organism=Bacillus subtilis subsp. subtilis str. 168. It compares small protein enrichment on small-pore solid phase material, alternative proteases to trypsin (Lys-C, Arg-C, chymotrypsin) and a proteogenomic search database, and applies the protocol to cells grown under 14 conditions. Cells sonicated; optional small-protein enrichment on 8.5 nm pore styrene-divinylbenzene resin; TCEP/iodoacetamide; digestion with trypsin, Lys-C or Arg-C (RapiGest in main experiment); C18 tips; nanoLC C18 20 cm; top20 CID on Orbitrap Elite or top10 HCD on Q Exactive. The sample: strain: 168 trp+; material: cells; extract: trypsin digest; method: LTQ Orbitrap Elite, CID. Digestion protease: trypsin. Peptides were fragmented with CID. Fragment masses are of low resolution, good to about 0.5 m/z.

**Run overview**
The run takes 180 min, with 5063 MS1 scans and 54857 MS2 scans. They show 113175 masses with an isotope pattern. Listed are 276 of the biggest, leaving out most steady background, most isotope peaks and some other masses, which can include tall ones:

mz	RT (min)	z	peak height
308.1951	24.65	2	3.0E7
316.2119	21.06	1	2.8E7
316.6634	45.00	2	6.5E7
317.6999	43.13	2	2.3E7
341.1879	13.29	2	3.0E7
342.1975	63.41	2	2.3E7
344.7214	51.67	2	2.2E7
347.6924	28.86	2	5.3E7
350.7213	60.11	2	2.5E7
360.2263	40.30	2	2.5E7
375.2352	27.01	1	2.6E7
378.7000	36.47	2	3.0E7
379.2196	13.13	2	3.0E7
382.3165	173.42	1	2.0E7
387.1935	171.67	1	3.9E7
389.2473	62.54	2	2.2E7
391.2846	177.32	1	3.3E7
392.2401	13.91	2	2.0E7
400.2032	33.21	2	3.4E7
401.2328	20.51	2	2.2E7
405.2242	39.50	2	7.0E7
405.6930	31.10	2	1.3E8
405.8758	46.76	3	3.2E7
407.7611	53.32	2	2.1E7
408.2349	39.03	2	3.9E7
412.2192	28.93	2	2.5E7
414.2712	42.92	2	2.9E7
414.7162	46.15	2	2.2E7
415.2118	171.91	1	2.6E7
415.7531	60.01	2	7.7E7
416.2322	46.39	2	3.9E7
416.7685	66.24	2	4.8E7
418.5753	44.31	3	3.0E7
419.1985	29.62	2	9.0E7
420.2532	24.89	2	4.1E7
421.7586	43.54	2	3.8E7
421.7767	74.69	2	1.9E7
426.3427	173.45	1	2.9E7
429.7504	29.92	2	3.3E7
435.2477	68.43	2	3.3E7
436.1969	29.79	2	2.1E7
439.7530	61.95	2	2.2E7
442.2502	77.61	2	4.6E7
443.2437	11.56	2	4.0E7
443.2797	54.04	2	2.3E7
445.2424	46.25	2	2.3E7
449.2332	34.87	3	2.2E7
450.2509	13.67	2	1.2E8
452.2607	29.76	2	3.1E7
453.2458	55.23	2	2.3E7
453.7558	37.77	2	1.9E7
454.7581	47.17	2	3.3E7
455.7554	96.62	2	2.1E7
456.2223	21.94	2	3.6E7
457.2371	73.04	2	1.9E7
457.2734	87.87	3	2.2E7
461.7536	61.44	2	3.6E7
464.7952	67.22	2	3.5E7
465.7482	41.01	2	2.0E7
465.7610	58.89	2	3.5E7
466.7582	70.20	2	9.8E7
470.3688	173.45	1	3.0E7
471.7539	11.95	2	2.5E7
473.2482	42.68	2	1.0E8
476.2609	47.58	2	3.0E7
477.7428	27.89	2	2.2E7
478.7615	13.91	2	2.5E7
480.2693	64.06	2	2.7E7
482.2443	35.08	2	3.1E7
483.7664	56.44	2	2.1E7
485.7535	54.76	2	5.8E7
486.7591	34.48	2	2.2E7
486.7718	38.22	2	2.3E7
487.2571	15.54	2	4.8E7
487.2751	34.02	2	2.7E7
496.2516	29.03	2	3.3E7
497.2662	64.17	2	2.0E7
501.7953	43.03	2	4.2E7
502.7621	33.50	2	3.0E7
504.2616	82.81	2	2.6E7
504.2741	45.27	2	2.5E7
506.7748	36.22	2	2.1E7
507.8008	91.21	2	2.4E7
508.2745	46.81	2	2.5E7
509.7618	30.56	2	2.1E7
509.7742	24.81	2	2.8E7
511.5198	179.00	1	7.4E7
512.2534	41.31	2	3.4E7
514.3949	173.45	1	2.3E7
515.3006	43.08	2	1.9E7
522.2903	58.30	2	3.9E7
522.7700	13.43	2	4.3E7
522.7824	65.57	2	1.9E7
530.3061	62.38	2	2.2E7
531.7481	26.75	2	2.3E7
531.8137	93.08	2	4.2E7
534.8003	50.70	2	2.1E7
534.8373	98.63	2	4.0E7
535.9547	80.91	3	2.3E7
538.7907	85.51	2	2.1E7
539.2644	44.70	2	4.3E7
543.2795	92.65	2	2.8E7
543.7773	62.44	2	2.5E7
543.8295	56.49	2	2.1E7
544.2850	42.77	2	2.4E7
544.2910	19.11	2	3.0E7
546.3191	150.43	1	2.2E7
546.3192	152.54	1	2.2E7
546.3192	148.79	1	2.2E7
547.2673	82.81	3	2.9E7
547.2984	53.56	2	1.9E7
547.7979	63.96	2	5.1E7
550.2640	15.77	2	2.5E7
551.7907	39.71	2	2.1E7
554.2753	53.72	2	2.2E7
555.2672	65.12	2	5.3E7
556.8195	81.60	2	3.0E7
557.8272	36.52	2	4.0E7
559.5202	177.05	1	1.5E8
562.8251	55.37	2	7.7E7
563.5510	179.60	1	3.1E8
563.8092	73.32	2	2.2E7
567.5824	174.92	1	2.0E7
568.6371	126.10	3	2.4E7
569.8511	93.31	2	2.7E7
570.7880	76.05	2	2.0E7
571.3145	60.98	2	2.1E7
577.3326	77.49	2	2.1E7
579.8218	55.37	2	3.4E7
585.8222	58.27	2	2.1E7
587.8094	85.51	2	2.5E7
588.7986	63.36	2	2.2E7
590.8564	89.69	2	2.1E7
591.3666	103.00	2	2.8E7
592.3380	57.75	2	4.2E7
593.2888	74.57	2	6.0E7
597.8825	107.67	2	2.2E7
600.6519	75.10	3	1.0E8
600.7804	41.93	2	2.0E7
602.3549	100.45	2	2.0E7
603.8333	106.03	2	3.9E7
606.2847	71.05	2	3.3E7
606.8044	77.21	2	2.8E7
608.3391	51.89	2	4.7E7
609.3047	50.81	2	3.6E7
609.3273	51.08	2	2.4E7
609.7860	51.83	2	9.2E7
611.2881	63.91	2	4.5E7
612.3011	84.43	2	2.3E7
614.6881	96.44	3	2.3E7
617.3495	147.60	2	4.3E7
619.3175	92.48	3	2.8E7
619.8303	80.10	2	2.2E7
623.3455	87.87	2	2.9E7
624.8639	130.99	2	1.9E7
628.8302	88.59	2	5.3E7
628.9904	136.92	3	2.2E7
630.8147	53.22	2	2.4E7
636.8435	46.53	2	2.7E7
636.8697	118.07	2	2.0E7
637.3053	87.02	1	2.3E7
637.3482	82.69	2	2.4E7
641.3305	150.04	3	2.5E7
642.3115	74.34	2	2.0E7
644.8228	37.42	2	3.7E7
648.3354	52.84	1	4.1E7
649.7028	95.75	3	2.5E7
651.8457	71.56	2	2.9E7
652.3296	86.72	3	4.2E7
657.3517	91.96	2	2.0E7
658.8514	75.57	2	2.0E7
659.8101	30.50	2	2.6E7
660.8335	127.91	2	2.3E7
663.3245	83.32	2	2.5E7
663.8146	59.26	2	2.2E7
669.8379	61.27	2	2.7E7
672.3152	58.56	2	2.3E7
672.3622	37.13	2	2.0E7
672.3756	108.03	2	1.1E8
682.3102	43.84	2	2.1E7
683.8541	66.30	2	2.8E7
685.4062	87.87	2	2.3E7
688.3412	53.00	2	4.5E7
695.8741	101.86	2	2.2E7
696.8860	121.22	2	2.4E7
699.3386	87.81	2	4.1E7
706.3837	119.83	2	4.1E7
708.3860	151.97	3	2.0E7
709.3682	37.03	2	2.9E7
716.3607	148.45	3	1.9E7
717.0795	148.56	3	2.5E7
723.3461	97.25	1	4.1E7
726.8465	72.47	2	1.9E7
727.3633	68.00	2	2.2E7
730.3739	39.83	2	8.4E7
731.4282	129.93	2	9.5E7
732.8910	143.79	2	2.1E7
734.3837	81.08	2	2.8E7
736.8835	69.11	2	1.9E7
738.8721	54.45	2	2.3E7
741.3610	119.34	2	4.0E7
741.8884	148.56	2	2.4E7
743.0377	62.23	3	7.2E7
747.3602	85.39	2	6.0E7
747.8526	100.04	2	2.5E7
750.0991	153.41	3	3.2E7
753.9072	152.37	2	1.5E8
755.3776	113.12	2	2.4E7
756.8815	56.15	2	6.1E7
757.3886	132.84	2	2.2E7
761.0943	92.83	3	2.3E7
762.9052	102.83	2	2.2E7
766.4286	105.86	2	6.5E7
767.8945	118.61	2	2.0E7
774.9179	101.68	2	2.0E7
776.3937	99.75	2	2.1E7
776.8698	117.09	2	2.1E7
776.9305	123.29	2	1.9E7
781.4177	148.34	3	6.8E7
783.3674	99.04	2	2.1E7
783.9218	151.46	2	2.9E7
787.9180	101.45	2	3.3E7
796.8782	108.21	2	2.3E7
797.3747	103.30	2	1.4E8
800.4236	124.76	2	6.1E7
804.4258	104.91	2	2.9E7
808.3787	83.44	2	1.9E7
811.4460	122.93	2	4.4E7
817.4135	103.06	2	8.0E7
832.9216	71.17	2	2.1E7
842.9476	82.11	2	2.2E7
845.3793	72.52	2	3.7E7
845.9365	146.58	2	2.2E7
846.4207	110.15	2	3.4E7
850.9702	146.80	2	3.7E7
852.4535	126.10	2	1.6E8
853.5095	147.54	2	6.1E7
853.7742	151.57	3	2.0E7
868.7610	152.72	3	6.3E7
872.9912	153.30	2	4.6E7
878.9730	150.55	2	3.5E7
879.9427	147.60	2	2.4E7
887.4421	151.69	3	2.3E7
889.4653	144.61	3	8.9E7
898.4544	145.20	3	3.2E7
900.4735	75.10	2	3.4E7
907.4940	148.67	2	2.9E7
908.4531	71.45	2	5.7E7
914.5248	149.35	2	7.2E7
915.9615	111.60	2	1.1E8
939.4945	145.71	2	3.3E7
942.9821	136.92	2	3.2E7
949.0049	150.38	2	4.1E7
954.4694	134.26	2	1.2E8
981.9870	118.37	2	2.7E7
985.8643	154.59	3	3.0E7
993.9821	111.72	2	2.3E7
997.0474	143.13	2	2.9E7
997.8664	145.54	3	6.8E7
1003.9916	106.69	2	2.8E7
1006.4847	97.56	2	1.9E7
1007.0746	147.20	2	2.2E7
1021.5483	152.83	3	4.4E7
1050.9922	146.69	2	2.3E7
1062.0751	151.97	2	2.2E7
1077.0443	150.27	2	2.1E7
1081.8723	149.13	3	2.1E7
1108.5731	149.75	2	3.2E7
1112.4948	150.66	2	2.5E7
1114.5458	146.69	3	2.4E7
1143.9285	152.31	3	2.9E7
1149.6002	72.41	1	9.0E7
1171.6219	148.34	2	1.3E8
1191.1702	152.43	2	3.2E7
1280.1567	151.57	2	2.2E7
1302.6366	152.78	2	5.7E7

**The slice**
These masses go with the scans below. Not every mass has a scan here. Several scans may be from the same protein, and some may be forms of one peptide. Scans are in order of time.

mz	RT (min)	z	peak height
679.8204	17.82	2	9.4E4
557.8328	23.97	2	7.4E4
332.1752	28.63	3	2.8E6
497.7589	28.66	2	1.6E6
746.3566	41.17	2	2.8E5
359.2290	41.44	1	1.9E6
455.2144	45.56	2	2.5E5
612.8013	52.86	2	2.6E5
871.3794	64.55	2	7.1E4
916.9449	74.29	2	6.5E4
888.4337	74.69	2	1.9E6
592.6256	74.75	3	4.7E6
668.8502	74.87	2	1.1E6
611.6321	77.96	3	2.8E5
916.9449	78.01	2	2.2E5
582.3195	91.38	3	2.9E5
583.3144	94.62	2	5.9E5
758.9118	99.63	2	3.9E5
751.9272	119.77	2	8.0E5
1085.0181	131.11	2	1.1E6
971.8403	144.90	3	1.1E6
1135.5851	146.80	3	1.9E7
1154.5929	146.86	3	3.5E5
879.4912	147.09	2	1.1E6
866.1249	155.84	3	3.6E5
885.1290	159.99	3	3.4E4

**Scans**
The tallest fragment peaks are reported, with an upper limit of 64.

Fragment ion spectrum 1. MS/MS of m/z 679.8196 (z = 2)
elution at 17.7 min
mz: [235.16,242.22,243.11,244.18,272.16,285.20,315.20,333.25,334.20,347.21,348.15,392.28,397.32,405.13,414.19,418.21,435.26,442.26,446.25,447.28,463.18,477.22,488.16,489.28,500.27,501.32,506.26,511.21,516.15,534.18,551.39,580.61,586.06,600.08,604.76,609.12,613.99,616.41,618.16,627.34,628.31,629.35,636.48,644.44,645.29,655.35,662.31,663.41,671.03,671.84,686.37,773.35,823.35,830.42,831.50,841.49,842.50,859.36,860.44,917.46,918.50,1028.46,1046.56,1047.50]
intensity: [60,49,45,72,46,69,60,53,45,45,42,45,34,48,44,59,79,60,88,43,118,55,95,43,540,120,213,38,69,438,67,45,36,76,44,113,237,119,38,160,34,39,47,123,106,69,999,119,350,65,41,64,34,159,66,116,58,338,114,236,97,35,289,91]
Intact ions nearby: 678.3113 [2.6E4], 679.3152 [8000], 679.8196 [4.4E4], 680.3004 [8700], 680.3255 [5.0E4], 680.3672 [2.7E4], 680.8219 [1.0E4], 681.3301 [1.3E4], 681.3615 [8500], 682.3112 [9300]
Assignment: unidentified

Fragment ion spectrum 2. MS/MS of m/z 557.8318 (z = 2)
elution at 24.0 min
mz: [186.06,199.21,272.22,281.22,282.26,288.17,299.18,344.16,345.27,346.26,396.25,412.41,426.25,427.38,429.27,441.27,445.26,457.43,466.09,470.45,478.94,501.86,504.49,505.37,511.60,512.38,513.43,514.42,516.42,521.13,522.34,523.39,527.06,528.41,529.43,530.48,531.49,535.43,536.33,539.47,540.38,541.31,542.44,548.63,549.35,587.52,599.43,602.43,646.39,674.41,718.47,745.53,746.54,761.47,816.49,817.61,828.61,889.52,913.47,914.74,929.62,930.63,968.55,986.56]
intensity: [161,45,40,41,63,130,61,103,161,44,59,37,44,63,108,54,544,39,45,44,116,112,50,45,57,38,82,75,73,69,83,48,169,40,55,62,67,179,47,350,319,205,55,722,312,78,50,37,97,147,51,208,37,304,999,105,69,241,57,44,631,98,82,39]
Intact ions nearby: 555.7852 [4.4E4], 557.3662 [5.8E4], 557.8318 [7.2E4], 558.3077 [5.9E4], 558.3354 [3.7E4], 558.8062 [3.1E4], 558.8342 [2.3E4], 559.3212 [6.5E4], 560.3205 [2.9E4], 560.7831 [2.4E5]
Assignment: (cam)-KLAASAGIGAAK (leaning, 70%) or K(cam)LAASAGIGAAK (doubtful, 20%)
Same sequence; the site is what is uncertain.
What each peak is, assuming the first: b1 = 186.06, y3-NH3 = 272.22, b2-H2O = 281.22, b2-NH3 = 282.26, b2 = 299.18, y6 = 516.42, b5 = 528.41, prec-H2O^2 = 548.63, y7 = 587.52, b6 = 599.43, y8 = 674.41, y9 = 745.53, y9 isotope = 746.54, y10 = 816.49, y10 isotope = 817.61, y11 = 929.62, y11 isotope = 930.63, b11 = 968.55

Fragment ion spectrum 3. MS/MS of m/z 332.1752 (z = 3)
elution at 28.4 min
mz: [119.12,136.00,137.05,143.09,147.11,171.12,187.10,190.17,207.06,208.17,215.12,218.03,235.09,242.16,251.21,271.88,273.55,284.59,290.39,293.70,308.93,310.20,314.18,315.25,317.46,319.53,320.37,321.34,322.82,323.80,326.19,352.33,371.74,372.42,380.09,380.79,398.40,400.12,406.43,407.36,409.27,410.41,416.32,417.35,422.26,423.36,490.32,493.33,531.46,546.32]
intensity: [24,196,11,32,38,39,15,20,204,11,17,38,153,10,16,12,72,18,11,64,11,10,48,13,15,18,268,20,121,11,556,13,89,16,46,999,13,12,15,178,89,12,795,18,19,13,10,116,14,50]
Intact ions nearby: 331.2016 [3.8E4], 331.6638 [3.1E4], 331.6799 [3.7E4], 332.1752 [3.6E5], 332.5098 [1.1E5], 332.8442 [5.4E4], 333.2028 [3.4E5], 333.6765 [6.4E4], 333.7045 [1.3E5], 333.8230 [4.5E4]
Assignment: YATIHSFR (fairly confident, 95%)
What each peak is: imm Y = 136.00, a2 = 207.06, b2 = 235.09, y4^2 = 273.55, b5^2 = 293.70, prec-H2O^3 = 326.19, y6-H2O^2 = 371.74, y6^2 = 380.79, y7-H2O^2 = 407.36, y3 = 409.27, y3 isotope = 410.41, y7^2 = 416.32, y4 = 546.32

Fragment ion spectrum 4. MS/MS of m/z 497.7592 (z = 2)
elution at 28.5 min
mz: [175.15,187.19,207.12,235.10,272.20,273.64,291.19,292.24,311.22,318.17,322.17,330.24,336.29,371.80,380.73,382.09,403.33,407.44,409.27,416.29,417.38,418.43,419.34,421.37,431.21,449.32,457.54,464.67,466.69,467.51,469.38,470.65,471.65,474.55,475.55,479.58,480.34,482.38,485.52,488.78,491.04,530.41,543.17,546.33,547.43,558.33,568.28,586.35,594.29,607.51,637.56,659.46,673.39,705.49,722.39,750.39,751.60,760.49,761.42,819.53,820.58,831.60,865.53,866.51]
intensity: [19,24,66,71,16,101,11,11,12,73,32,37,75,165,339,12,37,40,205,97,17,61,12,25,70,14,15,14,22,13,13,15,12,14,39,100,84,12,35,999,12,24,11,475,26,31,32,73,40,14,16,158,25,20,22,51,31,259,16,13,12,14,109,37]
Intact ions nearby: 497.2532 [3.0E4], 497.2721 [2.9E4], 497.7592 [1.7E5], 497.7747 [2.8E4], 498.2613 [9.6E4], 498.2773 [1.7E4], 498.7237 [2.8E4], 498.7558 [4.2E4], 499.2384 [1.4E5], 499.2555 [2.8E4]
Same neutral mass as scan 3, at another charge and at about the same time. Shared peaks include that scan's b2, y3, y4, y4^2, y6^2 and y7^2.
Assignment: YATIHSFR (confident, 99%)
What each peak is: a2 = 207.12, b2 = 235.10, y4^2 = 273.64, b3-H2O = 318.17, y2 = 322.17, y5^2 = 330.24, b3 = 336.29, y6-H2O^2 = 371.80, y6^2 = 380.73, y3 = 409.27, y7^2 = 416.29, a4 = 421.37, b4-H2O = 431.21, prec-H2O^2 = 488.78, y4 = 546.33, y4 isotope = 547.43, a5 = 558.33, b5-H2O = 568.28, b5 = 586.35, y5 = 659.46, b6 = 673.39, y6 = 760.49, y6 isotope = 761.42

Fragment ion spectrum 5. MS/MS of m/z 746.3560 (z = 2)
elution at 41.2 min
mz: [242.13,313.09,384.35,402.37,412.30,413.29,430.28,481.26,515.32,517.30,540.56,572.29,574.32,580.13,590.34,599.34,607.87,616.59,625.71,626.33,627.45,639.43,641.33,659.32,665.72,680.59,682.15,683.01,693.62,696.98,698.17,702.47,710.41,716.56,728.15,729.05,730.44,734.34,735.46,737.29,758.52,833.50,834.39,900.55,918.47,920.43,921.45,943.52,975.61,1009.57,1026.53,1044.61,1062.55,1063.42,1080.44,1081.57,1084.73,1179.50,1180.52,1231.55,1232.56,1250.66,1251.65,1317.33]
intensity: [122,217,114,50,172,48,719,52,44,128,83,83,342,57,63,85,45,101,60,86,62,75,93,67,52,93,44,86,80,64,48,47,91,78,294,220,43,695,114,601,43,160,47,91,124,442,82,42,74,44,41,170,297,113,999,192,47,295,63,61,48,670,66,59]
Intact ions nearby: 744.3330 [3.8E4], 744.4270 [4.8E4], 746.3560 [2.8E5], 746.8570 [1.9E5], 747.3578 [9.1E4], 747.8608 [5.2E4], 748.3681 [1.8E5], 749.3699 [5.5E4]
Assignment: LQAVC(cam)SVC(cam)GSPASR (confident, 99%)
What each peak is: b2 = 242.13, b3 = 313.09, a4 = 384.35, b4 = 412.30, y4 = 430.28, y5 = 517.30, b5 = 572.29, y6 = 574.32, y11^2 = 590.34, y12^2 = 625.71, b6-H2O = 641.33, b6 = 659.32, a7 = 730.44, y7 = 734.34, y7 isotope = 735.46, prec-H2O^2 = 737.29, b7 = 758.52, y8 = 833.50, y8 isotope = 834.39, b8 = 918.47, y9 = 920.43, y9 isotope = 921.45, b9 = 975.61, b10 = 1062.55, y10 = 1080.44, y10 isotope = 1081.57, y11 = 1179.50, y11 isotope = 1180.52, y12 = 1250.66, y12 isotope = 1251.65

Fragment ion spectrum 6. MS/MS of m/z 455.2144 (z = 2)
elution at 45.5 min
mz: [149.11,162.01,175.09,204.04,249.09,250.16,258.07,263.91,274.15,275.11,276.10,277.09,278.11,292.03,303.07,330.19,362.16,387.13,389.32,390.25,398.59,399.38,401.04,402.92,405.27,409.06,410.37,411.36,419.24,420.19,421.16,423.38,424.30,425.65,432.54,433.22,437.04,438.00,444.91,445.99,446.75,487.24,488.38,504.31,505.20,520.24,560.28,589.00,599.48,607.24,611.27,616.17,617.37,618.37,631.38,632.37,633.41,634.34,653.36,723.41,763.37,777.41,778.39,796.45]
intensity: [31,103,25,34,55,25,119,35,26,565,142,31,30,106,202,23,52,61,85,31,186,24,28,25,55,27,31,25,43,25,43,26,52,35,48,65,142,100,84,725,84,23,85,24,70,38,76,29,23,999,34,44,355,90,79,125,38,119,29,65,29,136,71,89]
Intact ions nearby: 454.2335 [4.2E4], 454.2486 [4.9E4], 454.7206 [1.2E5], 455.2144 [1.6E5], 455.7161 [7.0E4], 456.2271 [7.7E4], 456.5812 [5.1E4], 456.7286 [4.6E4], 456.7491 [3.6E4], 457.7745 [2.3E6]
Assignment: SSKEDSEK (doubtful, 30%) or other (leaning, 70%)
What each peak is: b2 = 175.09, y2-H2O = 258.07, a3 = 275.11, b3 = 303.07, prec-H2O^2 = 445.99, y5 = 607.24, b6-H2O = 616.17, b6 = 634.34, b7 = 763.37

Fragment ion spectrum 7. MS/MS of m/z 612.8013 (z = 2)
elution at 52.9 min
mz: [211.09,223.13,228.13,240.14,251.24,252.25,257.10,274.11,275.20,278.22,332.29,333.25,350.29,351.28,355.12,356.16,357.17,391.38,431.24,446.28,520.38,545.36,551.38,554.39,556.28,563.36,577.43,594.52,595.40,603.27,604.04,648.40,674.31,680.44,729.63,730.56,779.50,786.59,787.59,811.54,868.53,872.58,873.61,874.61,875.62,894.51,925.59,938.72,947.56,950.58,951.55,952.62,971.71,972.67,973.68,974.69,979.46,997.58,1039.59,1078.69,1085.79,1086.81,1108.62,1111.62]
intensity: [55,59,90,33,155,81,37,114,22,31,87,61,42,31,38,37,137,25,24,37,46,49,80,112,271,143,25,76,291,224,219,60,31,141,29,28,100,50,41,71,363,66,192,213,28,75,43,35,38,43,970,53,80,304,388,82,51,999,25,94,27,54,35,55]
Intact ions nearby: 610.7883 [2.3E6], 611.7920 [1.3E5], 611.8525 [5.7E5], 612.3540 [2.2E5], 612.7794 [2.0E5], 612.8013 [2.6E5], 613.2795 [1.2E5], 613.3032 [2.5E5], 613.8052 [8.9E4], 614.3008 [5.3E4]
Assignment: VQEGYQELMK (confident, 99%)
What each peak is: b2-NH3 = 211.09, b2 = 228.13, y2 = 278.22, b3 = 357.17, y3 = 391.38, y4 = 520.38, y9-H2O^2 = 554.39, y9^2 = 563.36, b5 = 577.43, y5 = 648.40, y6 = 811.54, y7 = 868.53, b8 = 947.56, y8-H2O = 979.46, y8 = 997.58, b9 = 1078.69, y9-NH3 = 1108.62

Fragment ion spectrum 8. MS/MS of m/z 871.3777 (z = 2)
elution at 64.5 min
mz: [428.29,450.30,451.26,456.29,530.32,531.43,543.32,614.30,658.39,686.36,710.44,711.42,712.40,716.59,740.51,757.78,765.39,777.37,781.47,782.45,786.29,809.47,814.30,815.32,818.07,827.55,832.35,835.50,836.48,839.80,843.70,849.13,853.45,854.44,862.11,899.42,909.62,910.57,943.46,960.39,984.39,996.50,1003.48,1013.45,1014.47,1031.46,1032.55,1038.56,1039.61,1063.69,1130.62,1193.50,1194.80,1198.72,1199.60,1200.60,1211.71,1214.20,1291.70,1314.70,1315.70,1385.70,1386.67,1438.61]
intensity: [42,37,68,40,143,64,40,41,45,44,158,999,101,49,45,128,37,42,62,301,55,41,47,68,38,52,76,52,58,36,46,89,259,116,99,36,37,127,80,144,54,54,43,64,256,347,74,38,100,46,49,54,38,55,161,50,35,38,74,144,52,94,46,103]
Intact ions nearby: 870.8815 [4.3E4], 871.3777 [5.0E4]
Assignment: LNEADC(cam)EQAPYFQ(deam)R (confident, 98%)
What each peak is: b4 = 428.29, y3 = 451.26, b5 = 543.32, y4 = 614.30, b6-NH3 = 686.36, y5 = 711.42, y5 isotope = 712.40, y12^2 = 757.78, y6-NH3 = 765.39, y6 = 782.45, b7-H2O = 814.30, b7-NH3 = 815.32, b7 = 832.35, y7 = 910.57, b8-NH3 = 943.46, b8 = 960.39, a9 = 1003.48, b9-H2O = 1013.45, b9-NH3 = 1014.47, b9 = 1031.46, b9 isotope = 1032.55, y8 = 1039.61, y9 = 1199.60, y9 isotope = 1200.60, b11 = 1291.70, y10 = 1314.70, y10 isotope = 1315.70, y11 = 1385.70, y11 isotope = 1386.67, b12 = 1438.61

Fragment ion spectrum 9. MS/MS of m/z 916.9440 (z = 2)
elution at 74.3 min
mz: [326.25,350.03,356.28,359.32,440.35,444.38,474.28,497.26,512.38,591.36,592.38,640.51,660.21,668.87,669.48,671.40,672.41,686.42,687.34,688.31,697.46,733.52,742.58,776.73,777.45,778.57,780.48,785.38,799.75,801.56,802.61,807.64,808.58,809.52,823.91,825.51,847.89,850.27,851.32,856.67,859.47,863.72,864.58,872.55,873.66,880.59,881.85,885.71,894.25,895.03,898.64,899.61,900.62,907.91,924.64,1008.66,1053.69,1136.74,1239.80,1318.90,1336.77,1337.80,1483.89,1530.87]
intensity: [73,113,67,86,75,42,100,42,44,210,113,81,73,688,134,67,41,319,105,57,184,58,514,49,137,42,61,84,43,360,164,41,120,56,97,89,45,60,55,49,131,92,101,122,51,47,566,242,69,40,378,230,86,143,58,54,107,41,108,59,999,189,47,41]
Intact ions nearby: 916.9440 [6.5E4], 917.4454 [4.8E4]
Assignment: DAYFPGEEVQGTVH(cam)VK (leaning, 70%) or other (doubtful, 30%)
What each peak is: y3 = 440.35, b4 = 497.26, y5 = 640.51, y12^2 = 668.87, y6 = 697.46, y13-H2O^2 = 733.52, y13^2 = 742.58, b7 = 780.48, y7-H2O = 807.64, y7-NH3 = 808.58, y7-NH3 isotope = 809.52, y14^2 = 823.91, y7 = 825.51, y15^2 = 859.47, prec-H2O^2 = 907.91, y8 = 924.64, b9 = 1008.66, y9 = 1053.69, b10 = 1136.74, y11 = 1239.80, y12-H2O = 1318.90, y12 = 1336.77, y12 isotope = 1337.80, y13 = 1483.89

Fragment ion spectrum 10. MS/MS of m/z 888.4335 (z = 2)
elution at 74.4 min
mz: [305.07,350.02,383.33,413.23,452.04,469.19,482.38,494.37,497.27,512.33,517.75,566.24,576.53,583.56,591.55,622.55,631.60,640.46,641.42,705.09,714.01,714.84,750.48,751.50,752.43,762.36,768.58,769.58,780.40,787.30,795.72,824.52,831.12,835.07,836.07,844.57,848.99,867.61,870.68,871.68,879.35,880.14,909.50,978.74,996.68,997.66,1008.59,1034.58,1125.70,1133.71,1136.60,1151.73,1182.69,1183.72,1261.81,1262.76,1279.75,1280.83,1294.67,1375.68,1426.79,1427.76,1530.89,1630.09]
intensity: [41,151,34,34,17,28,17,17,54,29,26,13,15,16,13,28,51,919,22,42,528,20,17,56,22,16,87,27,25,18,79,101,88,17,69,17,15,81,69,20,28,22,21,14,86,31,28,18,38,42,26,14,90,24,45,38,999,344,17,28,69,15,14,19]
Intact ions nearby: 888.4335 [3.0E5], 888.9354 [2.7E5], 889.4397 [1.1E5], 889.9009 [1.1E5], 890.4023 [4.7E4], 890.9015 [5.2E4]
Assignment: DAYFPGEEVQGTVHVK (confident, 99%)
What each peak is: b3 = 350.02, y3 = 383.33, a4 = 469.19, y4 = 482.38, b4 = 497.27, y6-H2O = 622.55, y12-H2O^2 = 631.60, y6 = 640.46, y6 isotope = 641.42, y13-H2O^2 = 705.09, y13^2 = 714.01, y7-NH3 = 751.50, b7-H2O = 762.36, y7 = 768.58, y7 isotope = 769.58, b7 = 780.40, y14^2 = 795.72, y15^2 = 831.12, y8 = 867.61, b8 = 909.50, y9 = 996.68, y9 isotope = 997.66, b9 = 1008.59, y10 = 1125.70, b10 = 1136.60, y11 = 1182.69, y11 isotope = 1183.72, y12-H2O = 1261.81, y12 = 1279.75, y12 isotope = 1280.83, b12 = 1294.67, b13-H2O = 1375.68, y13 = 1426.79, y13 isotope = 1427.76

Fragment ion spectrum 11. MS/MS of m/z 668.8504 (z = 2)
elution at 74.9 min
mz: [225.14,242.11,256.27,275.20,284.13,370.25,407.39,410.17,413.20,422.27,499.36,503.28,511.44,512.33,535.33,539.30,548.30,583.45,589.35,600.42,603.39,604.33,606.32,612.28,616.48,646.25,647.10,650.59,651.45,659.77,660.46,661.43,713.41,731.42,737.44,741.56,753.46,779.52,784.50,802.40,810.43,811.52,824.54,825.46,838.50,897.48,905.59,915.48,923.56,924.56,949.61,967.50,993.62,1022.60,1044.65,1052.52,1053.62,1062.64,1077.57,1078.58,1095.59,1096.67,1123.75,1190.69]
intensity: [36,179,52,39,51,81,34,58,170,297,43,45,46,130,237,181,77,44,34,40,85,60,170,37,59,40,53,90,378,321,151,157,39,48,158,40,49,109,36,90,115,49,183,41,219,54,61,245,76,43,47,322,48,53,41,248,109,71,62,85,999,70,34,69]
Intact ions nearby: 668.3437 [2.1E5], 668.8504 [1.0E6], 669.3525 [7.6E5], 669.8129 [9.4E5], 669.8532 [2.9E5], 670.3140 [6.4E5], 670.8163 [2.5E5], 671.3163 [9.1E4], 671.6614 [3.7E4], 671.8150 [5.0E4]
Assignment: LQQETMALFQK (confident, 99%)
What each peak is: b2-NH3 = 225.14, b2 = 242.11, y2 = 275.20, b3 = 370.25, y3 = 422.27, b4 = 499.36, y4 = 535.33, y9-H2O^2 = 539.30, y9^2 = 548.30, y5-NH3 = 589.35, b5 = 600.42, y10-H2O^2 = 603.39, y5 = 606.32, y10^2 = 612.28, prec-H2O^2 = 659.77, b6-H2O = 713.41, b6 = 731.42, y6 = 737.44, b7-H2O = 784.50, b7 = 802.40, y7 = 838.50, b8-H2O = 897.48, b8 = 915.48, y8 = 967.50, b9-H2O = 1044.65, b9 = 1062.64, y9-H2O = 1077.57, y9-NH3 = 1078.58, y9 = 1095.59, y9 isotope = 1096.67, b10 = 1190.69

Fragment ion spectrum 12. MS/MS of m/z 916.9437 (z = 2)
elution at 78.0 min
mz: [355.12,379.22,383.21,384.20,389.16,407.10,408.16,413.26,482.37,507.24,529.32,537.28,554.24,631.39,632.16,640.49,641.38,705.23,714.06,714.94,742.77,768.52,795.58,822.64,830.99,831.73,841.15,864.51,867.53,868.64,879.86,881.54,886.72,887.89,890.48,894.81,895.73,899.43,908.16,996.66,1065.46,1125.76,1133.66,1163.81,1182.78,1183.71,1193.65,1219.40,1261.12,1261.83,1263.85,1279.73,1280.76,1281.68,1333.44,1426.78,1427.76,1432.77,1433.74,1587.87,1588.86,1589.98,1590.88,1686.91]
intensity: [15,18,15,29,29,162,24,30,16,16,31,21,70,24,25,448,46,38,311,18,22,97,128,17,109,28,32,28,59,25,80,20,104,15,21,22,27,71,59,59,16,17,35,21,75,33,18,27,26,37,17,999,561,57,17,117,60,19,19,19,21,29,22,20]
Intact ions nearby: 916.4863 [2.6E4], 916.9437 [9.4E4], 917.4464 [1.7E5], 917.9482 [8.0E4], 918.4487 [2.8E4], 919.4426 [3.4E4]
Compared with scan 10, the neutral mass is about 57.02 Da heavier. Recurring here: scan 10's y8, y9, y11, y12, y13, y13^2, y14^2 and y15^2. Shifted by that mass: scan 10's b3 to 407.10, b4 to 554.24, b9 to 1065.46, b10 to 1193.65.
Assignment: (cam)-DAYFPGEEVQGTVHVK (fairly confident, 85%) or D(cam)AYFPGEEVQGTVHVK (doubtful, 5%)
Same sequence; the site is what is uncertain.
What each peak is, assuming the first: a3 = 379.22, y3 = 383.21, b3-H2O = 389.16, b3 = 407.10, b3 isotope = 408.16, y4 = 482.37, b4-NH3 = 537.28, b4 = 554.24, y6 = 640.49, y6 isotope = 641.38, y13^2 = 714.06, y7 = 768.52, y14^2 = 795.58, y15^2 = 830.99, y8 = 867.53, y8 isotope = 868.64, prec-H2O^2 = 908.16, y9 = 996.66, b9 = 1065.46, y11 = 1182.78, y11 isotope = 1183.71, b10 = 1193.65, y12-H2O = 1261.83, y12 = 1279.73, y12 isotope = 1280.76, y13 = 1426.78, y13 isotope = 1427.76, y14 = 1589.98, y14 isotope = 1590.88, b15 = 1686.91

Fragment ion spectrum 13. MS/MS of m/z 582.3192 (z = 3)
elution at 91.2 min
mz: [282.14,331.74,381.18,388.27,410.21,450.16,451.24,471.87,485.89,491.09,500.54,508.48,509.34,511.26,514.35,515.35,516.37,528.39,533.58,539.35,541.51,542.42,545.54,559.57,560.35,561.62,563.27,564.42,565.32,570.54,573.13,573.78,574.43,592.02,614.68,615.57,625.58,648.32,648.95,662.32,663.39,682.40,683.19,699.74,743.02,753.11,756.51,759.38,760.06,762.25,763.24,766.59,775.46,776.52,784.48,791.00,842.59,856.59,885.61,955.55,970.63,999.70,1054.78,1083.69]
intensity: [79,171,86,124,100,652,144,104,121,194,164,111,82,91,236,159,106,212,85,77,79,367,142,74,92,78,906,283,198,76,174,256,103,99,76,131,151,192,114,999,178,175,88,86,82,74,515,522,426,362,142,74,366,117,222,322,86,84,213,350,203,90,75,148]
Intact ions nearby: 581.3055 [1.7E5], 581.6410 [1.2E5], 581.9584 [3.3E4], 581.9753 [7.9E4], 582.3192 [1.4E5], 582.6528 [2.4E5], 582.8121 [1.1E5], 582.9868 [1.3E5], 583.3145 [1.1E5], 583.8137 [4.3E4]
Assignment: VKPALEQGFIVLC(cam)DR (confident, 99%)
What each peak is: y4^2 = 282.14, y5^2 = 331.74, y6^2 = 388.27, y3 = 450.16, y3 isotope = 451.24, b9^2 = 485.89, b10^2 = 542.42, y4 = 563.27, y4 isotope = 564.42, b11^2 = 592.02, b12^2 = 648.32, y5 = 662.32, y5 isotope = 663.39, y13^2 = 759.38, b7 = 766.59, y6 = 775.46, y6 isotope = 776.52, b9 = 970.63, b10 = 1083.69

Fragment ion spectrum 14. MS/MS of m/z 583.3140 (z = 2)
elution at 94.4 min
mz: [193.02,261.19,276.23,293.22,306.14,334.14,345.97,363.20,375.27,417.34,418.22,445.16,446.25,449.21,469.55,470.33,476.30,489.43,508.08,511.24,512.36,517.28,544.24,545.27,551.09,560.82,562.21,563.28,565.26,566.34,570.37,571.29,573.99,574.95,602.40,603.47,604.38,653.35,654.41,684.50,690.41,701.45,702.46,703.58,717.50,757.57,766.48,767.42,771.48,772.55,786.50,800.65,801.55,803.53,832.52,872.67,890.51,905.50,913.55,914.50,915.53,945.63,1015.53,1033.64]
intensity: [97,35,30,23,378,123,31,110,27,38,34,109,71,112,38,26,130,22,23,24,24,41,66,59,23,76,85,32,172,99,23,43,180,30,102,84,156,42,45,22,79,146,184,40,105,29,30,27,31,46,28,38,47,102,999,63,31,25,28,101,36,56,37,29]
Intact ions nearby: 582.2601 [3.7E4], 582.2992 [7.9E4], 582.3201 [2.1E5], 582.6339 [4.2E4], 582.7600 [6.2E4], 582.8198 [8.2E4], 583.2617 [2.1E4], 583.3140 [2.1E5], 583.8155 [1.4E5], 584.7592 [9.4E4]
Assignment: (cam)-YIDLQLSTR (leaning, 80%) or other (doubtful, 20%)
What each peak is: a1 = 193.02, y2 = 276.23, a2 = 306.14, b2 = 334.14, y3 = 363.20, b3 = 449.21, y4 = 476.30, b4-H2O = 544.24, b4 = 562.21, b4 isotope = 563.28, y5 = 604.38, b5 = 690.41, y6 = 717.50, b6-NH3 = 786.50, b6 = 803.53, y7 = 832.52, b7 = 890.51, y8 = 945.63

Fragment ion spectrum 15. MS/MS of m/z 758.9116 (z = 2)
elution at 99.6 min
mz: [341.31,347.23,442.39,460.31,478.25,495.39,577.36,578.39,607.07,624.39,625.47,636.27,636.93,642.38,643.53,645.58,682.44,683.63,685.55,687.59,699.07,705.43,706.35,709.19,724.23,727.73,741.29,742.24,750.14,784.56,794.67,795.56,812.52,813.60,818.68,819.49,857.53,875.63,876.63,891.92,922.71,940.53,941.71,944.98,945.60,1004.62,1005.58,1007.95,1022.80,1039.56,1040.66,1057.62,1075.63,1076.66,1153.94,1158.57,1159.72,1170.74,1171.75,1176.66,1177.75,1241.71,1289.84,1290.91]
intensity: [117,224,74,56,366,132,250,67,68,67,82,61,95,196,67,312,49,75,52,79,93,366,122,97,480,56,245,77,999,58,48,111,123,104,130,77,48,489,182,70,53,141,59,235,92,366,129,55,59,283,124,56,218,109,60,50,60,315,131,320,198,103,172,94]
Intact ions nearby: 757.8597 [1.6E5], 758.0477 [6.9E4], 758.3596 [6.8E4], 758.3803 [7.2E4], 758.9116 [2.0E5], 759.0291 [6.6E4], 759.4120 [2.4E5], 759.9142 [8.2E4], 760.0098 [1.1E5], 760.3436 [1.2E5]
Assignment: NILTAEGLQVMATR (confident, 99%)
What each peak is: b3 = 341.31, y3 = 347.23, b4 = 442.39, y4-H2O = 460.31, y4 = 478.25, b5-H2O = 495.39, y5 = 577.36, y5 isotope = 578.39, b6-H2O = 624.39, b6-NH3 = 625.47, b6 = 642.38, b6 isotope = 643.53, y12^2 = 645.58, b7-NH3 = 682.44, y6 = 705.43, y6 isotope = 706.35, prec-H2O^2 = 750.14, a8 = 784.56, b8-NH3 = 795.56, b8 = 812.52, y8-H2O = 857.53, y8 = 875.63, y8 isotope = 876.63, b9 = 940.53, b9 isotope = 941.71, y9 = 1004.62, y9 isotope = 1005.58, b10 = 1039.56, b10 isotope = 1040.66, y10-H2O = 1057.62, y10 = 1075.63, y10 isotope = 1076.66, y11-H2O = 1158.57, y11-NH3 = 1159.72, b11 = 1170.74, b11 isotope = 1171.75, y11 = 1176.66, y11 isotope = 1177.75, b12 = 1241.71, y12 = 1289.84, y12 isotope = 1290.91

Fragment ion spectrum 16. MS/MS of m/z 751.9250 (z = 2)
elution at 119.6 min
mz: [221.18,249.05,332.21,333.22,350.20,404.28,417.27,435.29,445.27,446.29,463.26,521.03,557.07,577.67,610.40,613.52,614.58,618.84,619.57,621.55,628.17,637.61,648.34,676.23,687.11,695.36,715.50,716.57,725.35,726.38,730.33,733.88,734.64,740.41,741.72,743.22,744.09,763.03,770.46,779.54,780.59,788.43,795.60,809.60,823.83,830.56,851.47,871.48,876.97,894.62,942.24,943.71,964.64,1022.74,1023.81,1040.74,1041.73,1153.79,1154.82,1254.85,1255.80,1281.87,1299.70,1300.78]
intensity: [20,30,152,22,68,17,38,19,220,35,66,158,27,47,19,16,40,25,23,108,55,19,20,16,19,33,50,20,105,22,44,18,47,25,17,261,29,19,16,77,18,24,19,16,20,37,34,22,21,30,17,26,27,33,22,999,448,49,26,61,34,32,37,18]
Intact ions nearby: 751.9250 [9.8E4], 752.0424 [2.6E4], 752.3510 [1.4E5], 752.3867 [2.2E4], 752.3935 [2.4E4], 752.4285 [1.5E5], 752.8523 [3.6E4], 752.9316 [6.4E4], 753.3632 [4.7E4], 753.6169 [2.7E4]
Assignment: TFTLPLDTPITVGK (confident, 99%)
What each peak is: b2 = 249.05, b3-H2O = 332.21, b3 = 350.20, b4-H2O = 445.27, b4-H2O isotope = 446.29, b4 = 463.26, y10^2 = 521.03, y11^2 = 577.67, y6 = 614.58, y12^2 = 628.17, y7 = 715.50, y7 isotope = 716.57, prec-H2O^2 = 743.22, b7 = 788.43, y8 = 830.56, b8-H2O = 871.48, y9 = 943.71, y10-H2O = 1022.74, y10 = 1040.74, y10 isotope = 1041.73, y11 = 1153.79, y11 isotope = 1154.82, y12 = 1254.85, y12 isotope = 1255.80, b12-H2O = 1281.87, b12 = 1299.70, b12 isotope = 1300.78

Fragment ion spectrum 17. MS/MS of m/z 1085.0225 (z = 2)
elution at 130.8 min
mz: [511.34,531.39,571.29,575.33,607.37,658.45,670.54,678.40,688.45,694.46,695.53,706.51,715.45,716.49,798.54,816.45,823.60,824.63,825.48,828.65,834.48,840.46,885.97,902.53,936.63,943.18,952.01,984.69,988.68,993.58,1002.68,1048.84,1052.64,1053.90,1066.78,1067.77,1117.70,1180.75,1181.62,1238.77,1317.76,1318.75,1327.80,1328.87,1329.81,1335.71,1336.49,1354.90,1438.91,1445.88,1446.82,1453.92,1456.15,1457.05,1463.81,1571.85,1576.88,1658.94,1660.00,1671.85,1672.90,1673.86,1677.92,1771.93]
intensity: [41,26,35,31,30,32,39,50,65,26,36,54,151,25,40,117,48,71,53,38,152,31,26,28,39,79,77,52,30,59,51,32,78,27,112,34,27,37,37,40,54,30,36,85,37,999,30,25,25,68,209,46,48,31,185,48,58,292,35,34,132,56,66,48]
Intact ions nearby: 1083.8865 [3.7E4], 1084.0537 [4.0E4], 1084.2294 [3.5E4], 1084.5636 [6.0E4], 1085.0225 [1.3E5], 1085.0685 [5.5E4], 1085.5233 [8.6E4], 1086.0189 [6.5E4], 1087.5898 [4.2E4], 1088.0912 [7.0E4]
Assignment: VTGSFTIQPGEEHQFPFTF (confident, 99%)
What each peak is: y4 = 511.34, b6-H2O = 575.33, y5 = 658.45, a7 = 678.40, b7-H2O = 688.45, b7 = 706.51, b8-H2O = 816.45, b8 = 834.48, b10 = 988.68, y8 = 1052.64, b11 = 1117.70, y9 = 1181.62, y10 = 1238.77, y11-H2O = 1317.76, y11 = 1335.71, y12-NH3 = 1446.82, y12 = 1463.81, y13 = 1576.88, b15 = 1658.94, b15 isotope = 1660.00, y14 = 1677.92

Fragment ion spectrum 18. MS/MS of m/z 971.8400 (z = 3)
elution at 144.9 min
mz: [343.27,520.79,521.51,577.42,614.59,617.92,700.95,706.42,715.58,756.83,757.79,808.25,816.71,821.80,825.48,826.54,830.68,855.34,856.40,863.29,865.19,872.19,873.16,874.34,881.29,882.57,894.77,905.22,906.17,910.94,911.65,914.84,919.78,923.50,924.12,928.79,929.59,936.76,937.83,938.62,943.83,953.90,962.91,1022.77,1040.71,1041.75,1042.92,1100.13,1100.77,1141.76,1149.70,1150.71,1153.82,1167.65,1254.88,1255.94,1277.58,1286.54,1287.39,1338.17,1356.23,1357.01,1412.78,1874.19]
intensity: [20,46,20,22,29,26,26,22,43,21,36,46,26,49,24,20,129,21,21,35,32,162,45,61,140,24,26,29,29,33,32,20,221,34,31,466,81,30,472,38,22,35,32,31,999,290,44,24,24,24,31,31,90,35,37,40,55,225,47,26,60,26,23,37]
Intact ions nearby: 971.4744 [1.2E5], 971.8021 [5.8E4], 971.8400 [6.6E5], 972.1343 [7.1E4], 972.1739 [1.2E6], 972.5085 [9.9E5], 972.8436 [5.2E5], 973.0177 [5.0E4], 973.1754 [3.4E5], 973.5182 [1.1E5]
Compared with scan 16, the neutral mass is about 1410.66 Da heavier. Shared peaks include scan 16's y6, y7, y10, y11, y11^2 and y12.
Assignment: TIQPGEEHQFPFTFTLPLDTPITVGK (confident, 99%)
What each peak is: b3 = 343.27, y11^2 = 577.42, y6 = 614.59, b12^2 = 706.42, y7 = 715.58, y15-H2O^2 = 816.71, y8 or b14^2 = 830.68, y16-H2O^2 = 865.19, b15-H2O^2 = 872.19, y16^2 = 874.34, b15^2 = 881.29, b16-H2O^2 = 928.79, b16^2 = 937.83, y10-H2O = 1022.77, y10 = 1040.71, y10 isotope = 1041.75, b19^2 = 1100.13, b20-H2O^2 = 1141.76, b10-H2O = 1149.70, y11 = 1153.82, b10 = 1167.65, y12 = 1254.88, b22^2 = 1255.94, y23^2 = 1286.54

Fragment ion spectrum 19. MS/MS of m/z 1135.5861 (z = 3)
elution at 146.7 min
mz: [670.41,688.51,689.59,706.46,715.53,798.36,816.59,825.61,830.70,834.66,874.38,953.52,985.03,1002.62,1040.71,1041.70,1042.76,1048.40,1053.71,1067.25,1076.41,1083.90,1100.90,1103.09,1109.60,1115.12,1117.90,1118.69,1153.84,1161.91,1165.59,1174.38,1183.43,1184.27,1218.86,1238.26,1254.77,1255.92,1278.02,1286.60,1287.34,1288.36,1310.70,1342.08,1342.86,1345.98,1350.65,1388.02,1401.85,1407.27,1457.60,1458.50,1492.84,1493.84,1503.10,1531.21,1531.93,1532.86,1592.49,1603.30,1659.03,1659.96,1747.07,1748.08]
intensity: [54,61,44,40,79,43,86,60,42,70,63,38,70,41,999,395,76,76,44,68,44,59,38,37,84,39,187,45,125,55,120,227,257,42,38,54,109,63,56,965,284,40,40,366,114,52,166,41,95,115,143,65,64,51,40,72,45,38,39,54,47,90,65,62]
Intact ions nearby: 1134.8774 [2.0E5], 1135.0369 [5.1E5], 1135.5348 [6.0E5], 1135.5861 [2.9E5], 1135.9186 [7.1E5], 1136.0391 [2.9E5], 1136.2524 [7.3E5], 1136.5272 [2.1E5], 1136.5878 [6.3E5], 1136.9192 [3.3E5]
Against scan 18, this peptide measures about 491.24 Da heavier. Shared peaks include that scan's y7, y10, y11, y12, y16^2 and y23^2. Shifted by that mass, divided by the ion's charge: scan 18's b3 to 834.66 (b8 here), b10 to 1659.03 (b15 here), b16^2 to 1183.43 (b21^2 here), b19^2 to 1345.98 (b24^2 here).
Assignment: VTGSFTIQPGEEHQFPFTFTLPLDTPITVGK (confident, 99%)
What each peak is: b7-H2O = 688.51, b7 = 706.46, y7 = 715.53, b8-H2O or y15-H2O^2 = 816.59, y8 = 830.70, b8 = 834.66, y16^2 = 874.38, y10 = 1040.71, y10 isotope = 1041.70, b19^2 = 1076.41, b20-H2O^2 or b11 = 1117.90, y11 = 1153.84, b21-H2O^2 = 1174.38, b21^2 = 1183.43, y12 = 1254.77, y12 isotope = 1255.92, y23^2 = 1286.60, b24^2 = 1345.98, y24^2 = 1350.65, y13 = 1401.85, y26^2 = 1457.60, y14 = 1503.10, b15 = 1659.03, y16 = 1747.07, y16 isotope = 1748.08

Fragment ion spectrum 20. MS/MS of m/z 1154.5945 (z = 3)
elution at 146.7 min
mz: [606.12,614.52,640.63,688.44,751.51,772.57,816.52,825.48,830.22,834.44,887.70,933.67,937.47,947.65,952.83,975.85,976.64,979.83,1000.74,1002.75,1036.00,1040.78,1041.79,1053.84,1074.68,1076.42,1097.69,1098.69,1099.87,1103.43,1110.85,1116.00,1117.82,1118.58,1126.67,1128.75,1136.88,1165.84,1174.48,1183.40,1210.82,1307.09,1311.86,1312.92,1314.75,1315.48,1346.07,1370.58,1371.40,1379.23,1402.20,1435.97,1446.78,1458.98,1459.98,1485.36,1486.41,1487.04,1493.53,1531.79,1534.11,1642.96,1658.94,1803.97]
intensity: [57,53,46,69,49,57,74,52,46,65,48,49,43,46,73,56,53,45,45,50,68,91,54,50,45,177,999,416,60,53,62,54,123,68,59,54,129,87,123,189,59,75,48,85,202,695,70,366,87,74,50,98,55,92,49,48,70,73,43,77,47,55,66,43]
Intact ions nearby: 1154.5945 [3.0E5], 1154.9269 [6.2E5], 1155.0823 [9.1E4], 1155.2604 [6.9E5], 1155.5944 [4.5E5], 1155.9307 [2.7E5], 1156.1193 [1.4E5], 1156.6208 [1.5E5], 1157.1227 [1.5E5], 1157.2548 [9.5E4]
Assignment: not identified

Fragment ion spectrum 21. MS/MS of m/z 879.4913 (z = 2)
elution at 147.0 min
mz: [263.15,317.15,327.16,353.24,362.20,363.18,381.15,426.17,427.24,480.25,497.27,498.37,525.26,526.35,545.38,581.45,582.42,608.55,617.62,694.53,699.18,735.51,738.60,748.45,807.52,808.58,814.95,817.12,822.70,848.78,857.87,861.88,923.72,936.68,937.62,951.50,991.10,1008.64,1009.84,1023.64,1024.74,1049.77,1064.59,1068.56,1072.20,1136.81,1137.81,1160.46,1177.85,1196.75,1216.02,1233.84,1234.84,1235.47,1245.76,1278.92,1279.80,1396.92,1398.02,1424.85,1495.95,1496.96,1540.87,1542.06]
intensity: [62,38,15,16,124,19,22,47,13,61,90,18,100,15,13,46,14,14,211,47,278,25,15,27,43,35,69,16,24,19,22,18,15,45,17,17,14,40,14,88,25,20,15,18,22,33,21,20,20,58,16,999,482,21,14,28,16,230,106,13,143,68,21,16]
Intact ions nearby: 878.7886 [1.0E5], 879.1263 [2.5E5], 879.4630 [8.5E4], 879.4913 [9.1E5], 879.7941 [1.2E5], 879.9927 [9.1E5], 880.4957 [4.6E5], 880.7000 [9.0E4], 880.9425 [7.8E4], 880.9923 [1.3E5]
Assignment: YVVYPLSELITYVAK (confident, 99%)
What each peak is: b2 = 263.15, y3 = 317.15, b3 = 362.20, b3 isotope = 363.18, y4 = 480.25, a4 = 497.27, b4 = 525.26, b4 isotope = 526.35, y5 = 581.45, y5 isotope = 582.42, y11^2 = 617.62, y6 = 694.53, y12^2 = 699.18, b6 = 735.51, y13^2 = 748.45, y7 = 807.52, b7 = 822.70, y8 = 936.68, y8 isotope = 937.62, y9 = 1023.64, y9 isotope = 1024.74, y10 = 1136.81, y10 isotope = 1137.81, b10 = 1177.85, y11 = 1233.84, y11 isotope = 1234.84, b11 = 1278.92, b11 isotope = 1279.80, y12 = 1396.92, y12 isotope = 1398.02, y13 = 1495.95, y13 isotope = 1496.96, b13 = 1540.87, b13 isotope = 1542.06

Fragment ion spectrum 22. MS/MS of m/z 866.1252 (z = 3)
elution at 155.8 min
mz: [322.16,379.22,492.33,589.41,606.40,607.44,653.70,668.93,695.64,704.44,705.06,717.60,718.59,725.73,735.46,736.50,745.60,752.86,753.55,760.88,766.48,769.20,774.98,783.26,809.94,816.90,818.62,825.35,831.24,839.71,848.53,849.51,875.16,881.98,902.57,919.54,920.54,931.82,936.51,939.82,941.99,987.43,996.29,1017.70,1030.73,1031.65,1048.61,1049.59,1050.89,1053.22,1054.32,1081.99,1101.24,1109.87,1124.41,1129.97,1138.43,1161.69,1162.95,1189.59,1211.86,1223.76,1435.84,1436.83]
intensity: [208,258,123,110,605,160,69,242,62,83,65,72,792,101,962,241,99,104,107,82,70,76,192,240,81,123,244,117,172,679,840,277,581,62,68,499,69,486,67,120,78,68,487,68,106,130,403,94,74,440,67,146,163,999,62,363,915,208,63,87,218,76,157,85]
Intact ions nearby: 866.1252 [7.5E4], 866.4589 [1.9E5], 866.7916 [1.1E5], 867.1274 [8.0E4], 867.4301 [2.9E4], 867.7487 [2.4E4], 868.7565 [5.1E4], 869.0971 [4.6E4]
Assignment: IFVEAHPWIENVLEAIENLGFR (confident, 99%)
What each peak is: y2 = 322.16, y3 = 379.22, y4 = 492.33, y5-NH3 = 589.41, y5 = 606.40, y5 isotope = 607.44, b11^2 = 668.93, b12^2 = 718.59, y6 = 735.46, y6 isotope = 736.50, y13^2 = 752.86, b13^2 = 774.98, b14^2 = 839.71, y7 = 848.53, y7 isotope = 849.51, b15^2 = 875.16, y8 = 919.54, y8 isotope = 920.54, b16^2 = 931.82, b17^2 = 996.29, y9-NH3 = 1031.65, y9 = 1048.61, y9 isotope = 1049.59, b18^2 = 1053.22, b19^2 = 1109.87, b20^2 = 1138.43, y10 = 1161.69, b21^2 = 1211.86, b12 = 1435.84, b12 isotope = 1436.83

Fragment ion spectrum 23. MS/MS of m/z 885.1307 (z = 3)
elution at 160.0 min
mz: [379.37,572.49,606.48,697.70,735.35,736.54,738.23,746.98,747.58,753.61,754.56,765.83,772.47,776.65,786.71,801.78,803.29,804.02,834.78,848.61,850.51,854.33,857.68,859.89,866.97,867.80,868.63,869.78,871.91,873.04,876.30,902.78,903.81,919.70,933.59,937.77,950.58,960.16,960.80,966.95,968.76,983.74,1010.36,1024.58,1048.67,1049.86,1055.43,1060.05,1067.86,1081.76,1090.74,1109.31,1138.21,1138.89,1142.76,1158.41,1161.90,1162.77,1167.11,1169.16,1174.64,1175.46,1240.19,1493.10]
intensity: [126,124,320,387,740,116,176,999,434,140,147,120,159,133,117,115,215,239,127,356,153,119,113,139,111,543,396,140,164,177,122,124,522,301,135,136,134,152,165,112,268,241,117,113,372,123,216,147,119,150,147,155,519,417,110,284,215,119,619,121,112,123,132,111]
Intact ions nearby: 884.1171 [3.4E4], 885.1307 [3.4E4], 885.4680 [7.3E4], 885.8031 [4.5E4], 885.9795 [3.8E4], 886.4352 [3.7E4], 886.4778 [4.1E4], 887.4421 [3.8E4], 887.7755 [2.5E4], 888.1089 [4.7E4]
Assignment: (cam)-IFVEAHPWIENVLEAIENLGFR (doubtful, 35%) or IFVEAH(cam)PWIENVLEAIENLGFR (doubtful, 25%) or IFVE(cam)AHPWIENVLEAIENLGFR (doubtful, 5%) or other (doubtful, 35%)
Same sequence; the site is what is uncertain.
What each peak is, assuming the first: y3 = 379.37, y5 = 606.48, b11^2 = 697.70, y6 = 735.35, b12-H2O^2 = 738.23, b12^2 = 746.98, b6 = 754.56, y7 = 848.61, b14^2 = 867.80, b15^2 = 903.81, y8 = 919.70, y16^2 = 950.58, b16^2 = 960.16, b17^2 = 1024.58, y9 = 1048.67, y9 isotope = 1049.86, b18^2 = 1081.76, b19^2 = 1138.21, y10 = 1161.90, y10 isotope = 1162.77, b21^2 = 1240.19

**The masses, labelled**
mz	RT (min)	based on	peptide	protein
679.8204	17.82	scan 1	no label	-
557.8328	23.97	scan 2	(cam)-KLAASAGIGAAK (site uncertain)	spo0M
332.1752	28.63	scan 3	YATIHSFR	spo0M
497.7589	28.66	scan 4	YATIHSFR	spo0M
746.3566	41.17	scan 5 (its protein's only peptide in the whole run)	LQAVC(cam)SVC(cam)GSPASR	tdk (rests on one peptide)
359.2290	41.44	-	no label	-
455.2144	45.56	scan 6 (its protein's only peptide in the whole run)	SSKEDSEK (only a guess)	yxjM, if the peptide is right (rests on one peptide)
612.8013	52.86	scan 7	VQEGYQELMK	tmk
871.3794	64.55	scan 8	LNEADC(cam)EQAPYFQ(deam)R	spo0M
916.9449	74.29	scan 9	DAYFPGEEVQGTVH(cam)VK (uncertain)	spo0M, if the peptide is right
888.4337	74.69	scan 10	DAYFPGEEVQGTVHVK	spo0M
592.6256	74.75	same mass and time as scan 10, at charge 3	DAYFPGEEVQGTVHVK	spo0M
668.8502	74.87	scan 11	LQQETMALFQK	misCA
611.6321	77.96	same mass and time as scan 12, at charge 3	(cam)-DAYFPGEEVQGTVHVK (site uncertain)	spo0M
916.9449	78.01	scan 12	(cam)-DAYFPGEEVQGTVHVK (site uncertain)	spo0M
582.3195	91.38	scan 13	VKPALEQGFIVLC(cam)DR	tmk
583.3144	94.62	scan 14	(cam)-YIDLQLSTR (uncertain)	spo0M, if the peptide is right
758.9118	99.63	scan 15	NILTAEGLQVMATR	tmk
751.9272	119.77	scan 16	TFTLPLDTPITVGK	spo0M
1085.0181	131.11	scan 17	VTGSFTIQPGEEHQFPFTF	spo0M
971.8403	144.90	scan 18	TIQPGEEHQFPFTFTLPLDTPITVGK	spo0M
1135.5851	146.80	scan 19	VTGSFTIQPGEEHQFPFTFTLPLDTPITVGK	spo0M
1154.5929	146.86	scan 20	no label	-
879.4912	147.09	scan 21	YVVYPLSELITYVAK	misCA
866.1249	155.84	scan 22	IFVEAHPWIENVLEAIENLGFR	spo0M
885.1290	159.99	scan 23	(cam)-IFVEAHPWIENVLEAIENLGFR (only a guess)	spo0M, if the peptide is right

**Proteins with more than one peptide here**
- Scans 2, 3, 4, 8, 10, 12, 16, 17, 18, 19 and 22: 9 peptides of Sporulation-control protein spo0M (spo0M, P71088). These scans cover residues 6-17, 25-40, 71-109 and 132-167 of its 258 residues. Scans 9, 14 and 23 may belong here too.
- Scans 7, 13 and 15: 3 peptides of Thymidylate kinase (tmk, P37537). These scans cover residues 25-38, 82-96 and 168-177 of its 212 residues.
- Scans 11 and 21: 2 peptides of Membrane protein insertase MisCA (misCA, Q01625). These scans cover residues 41-55 and 115-125 of its 261 residues.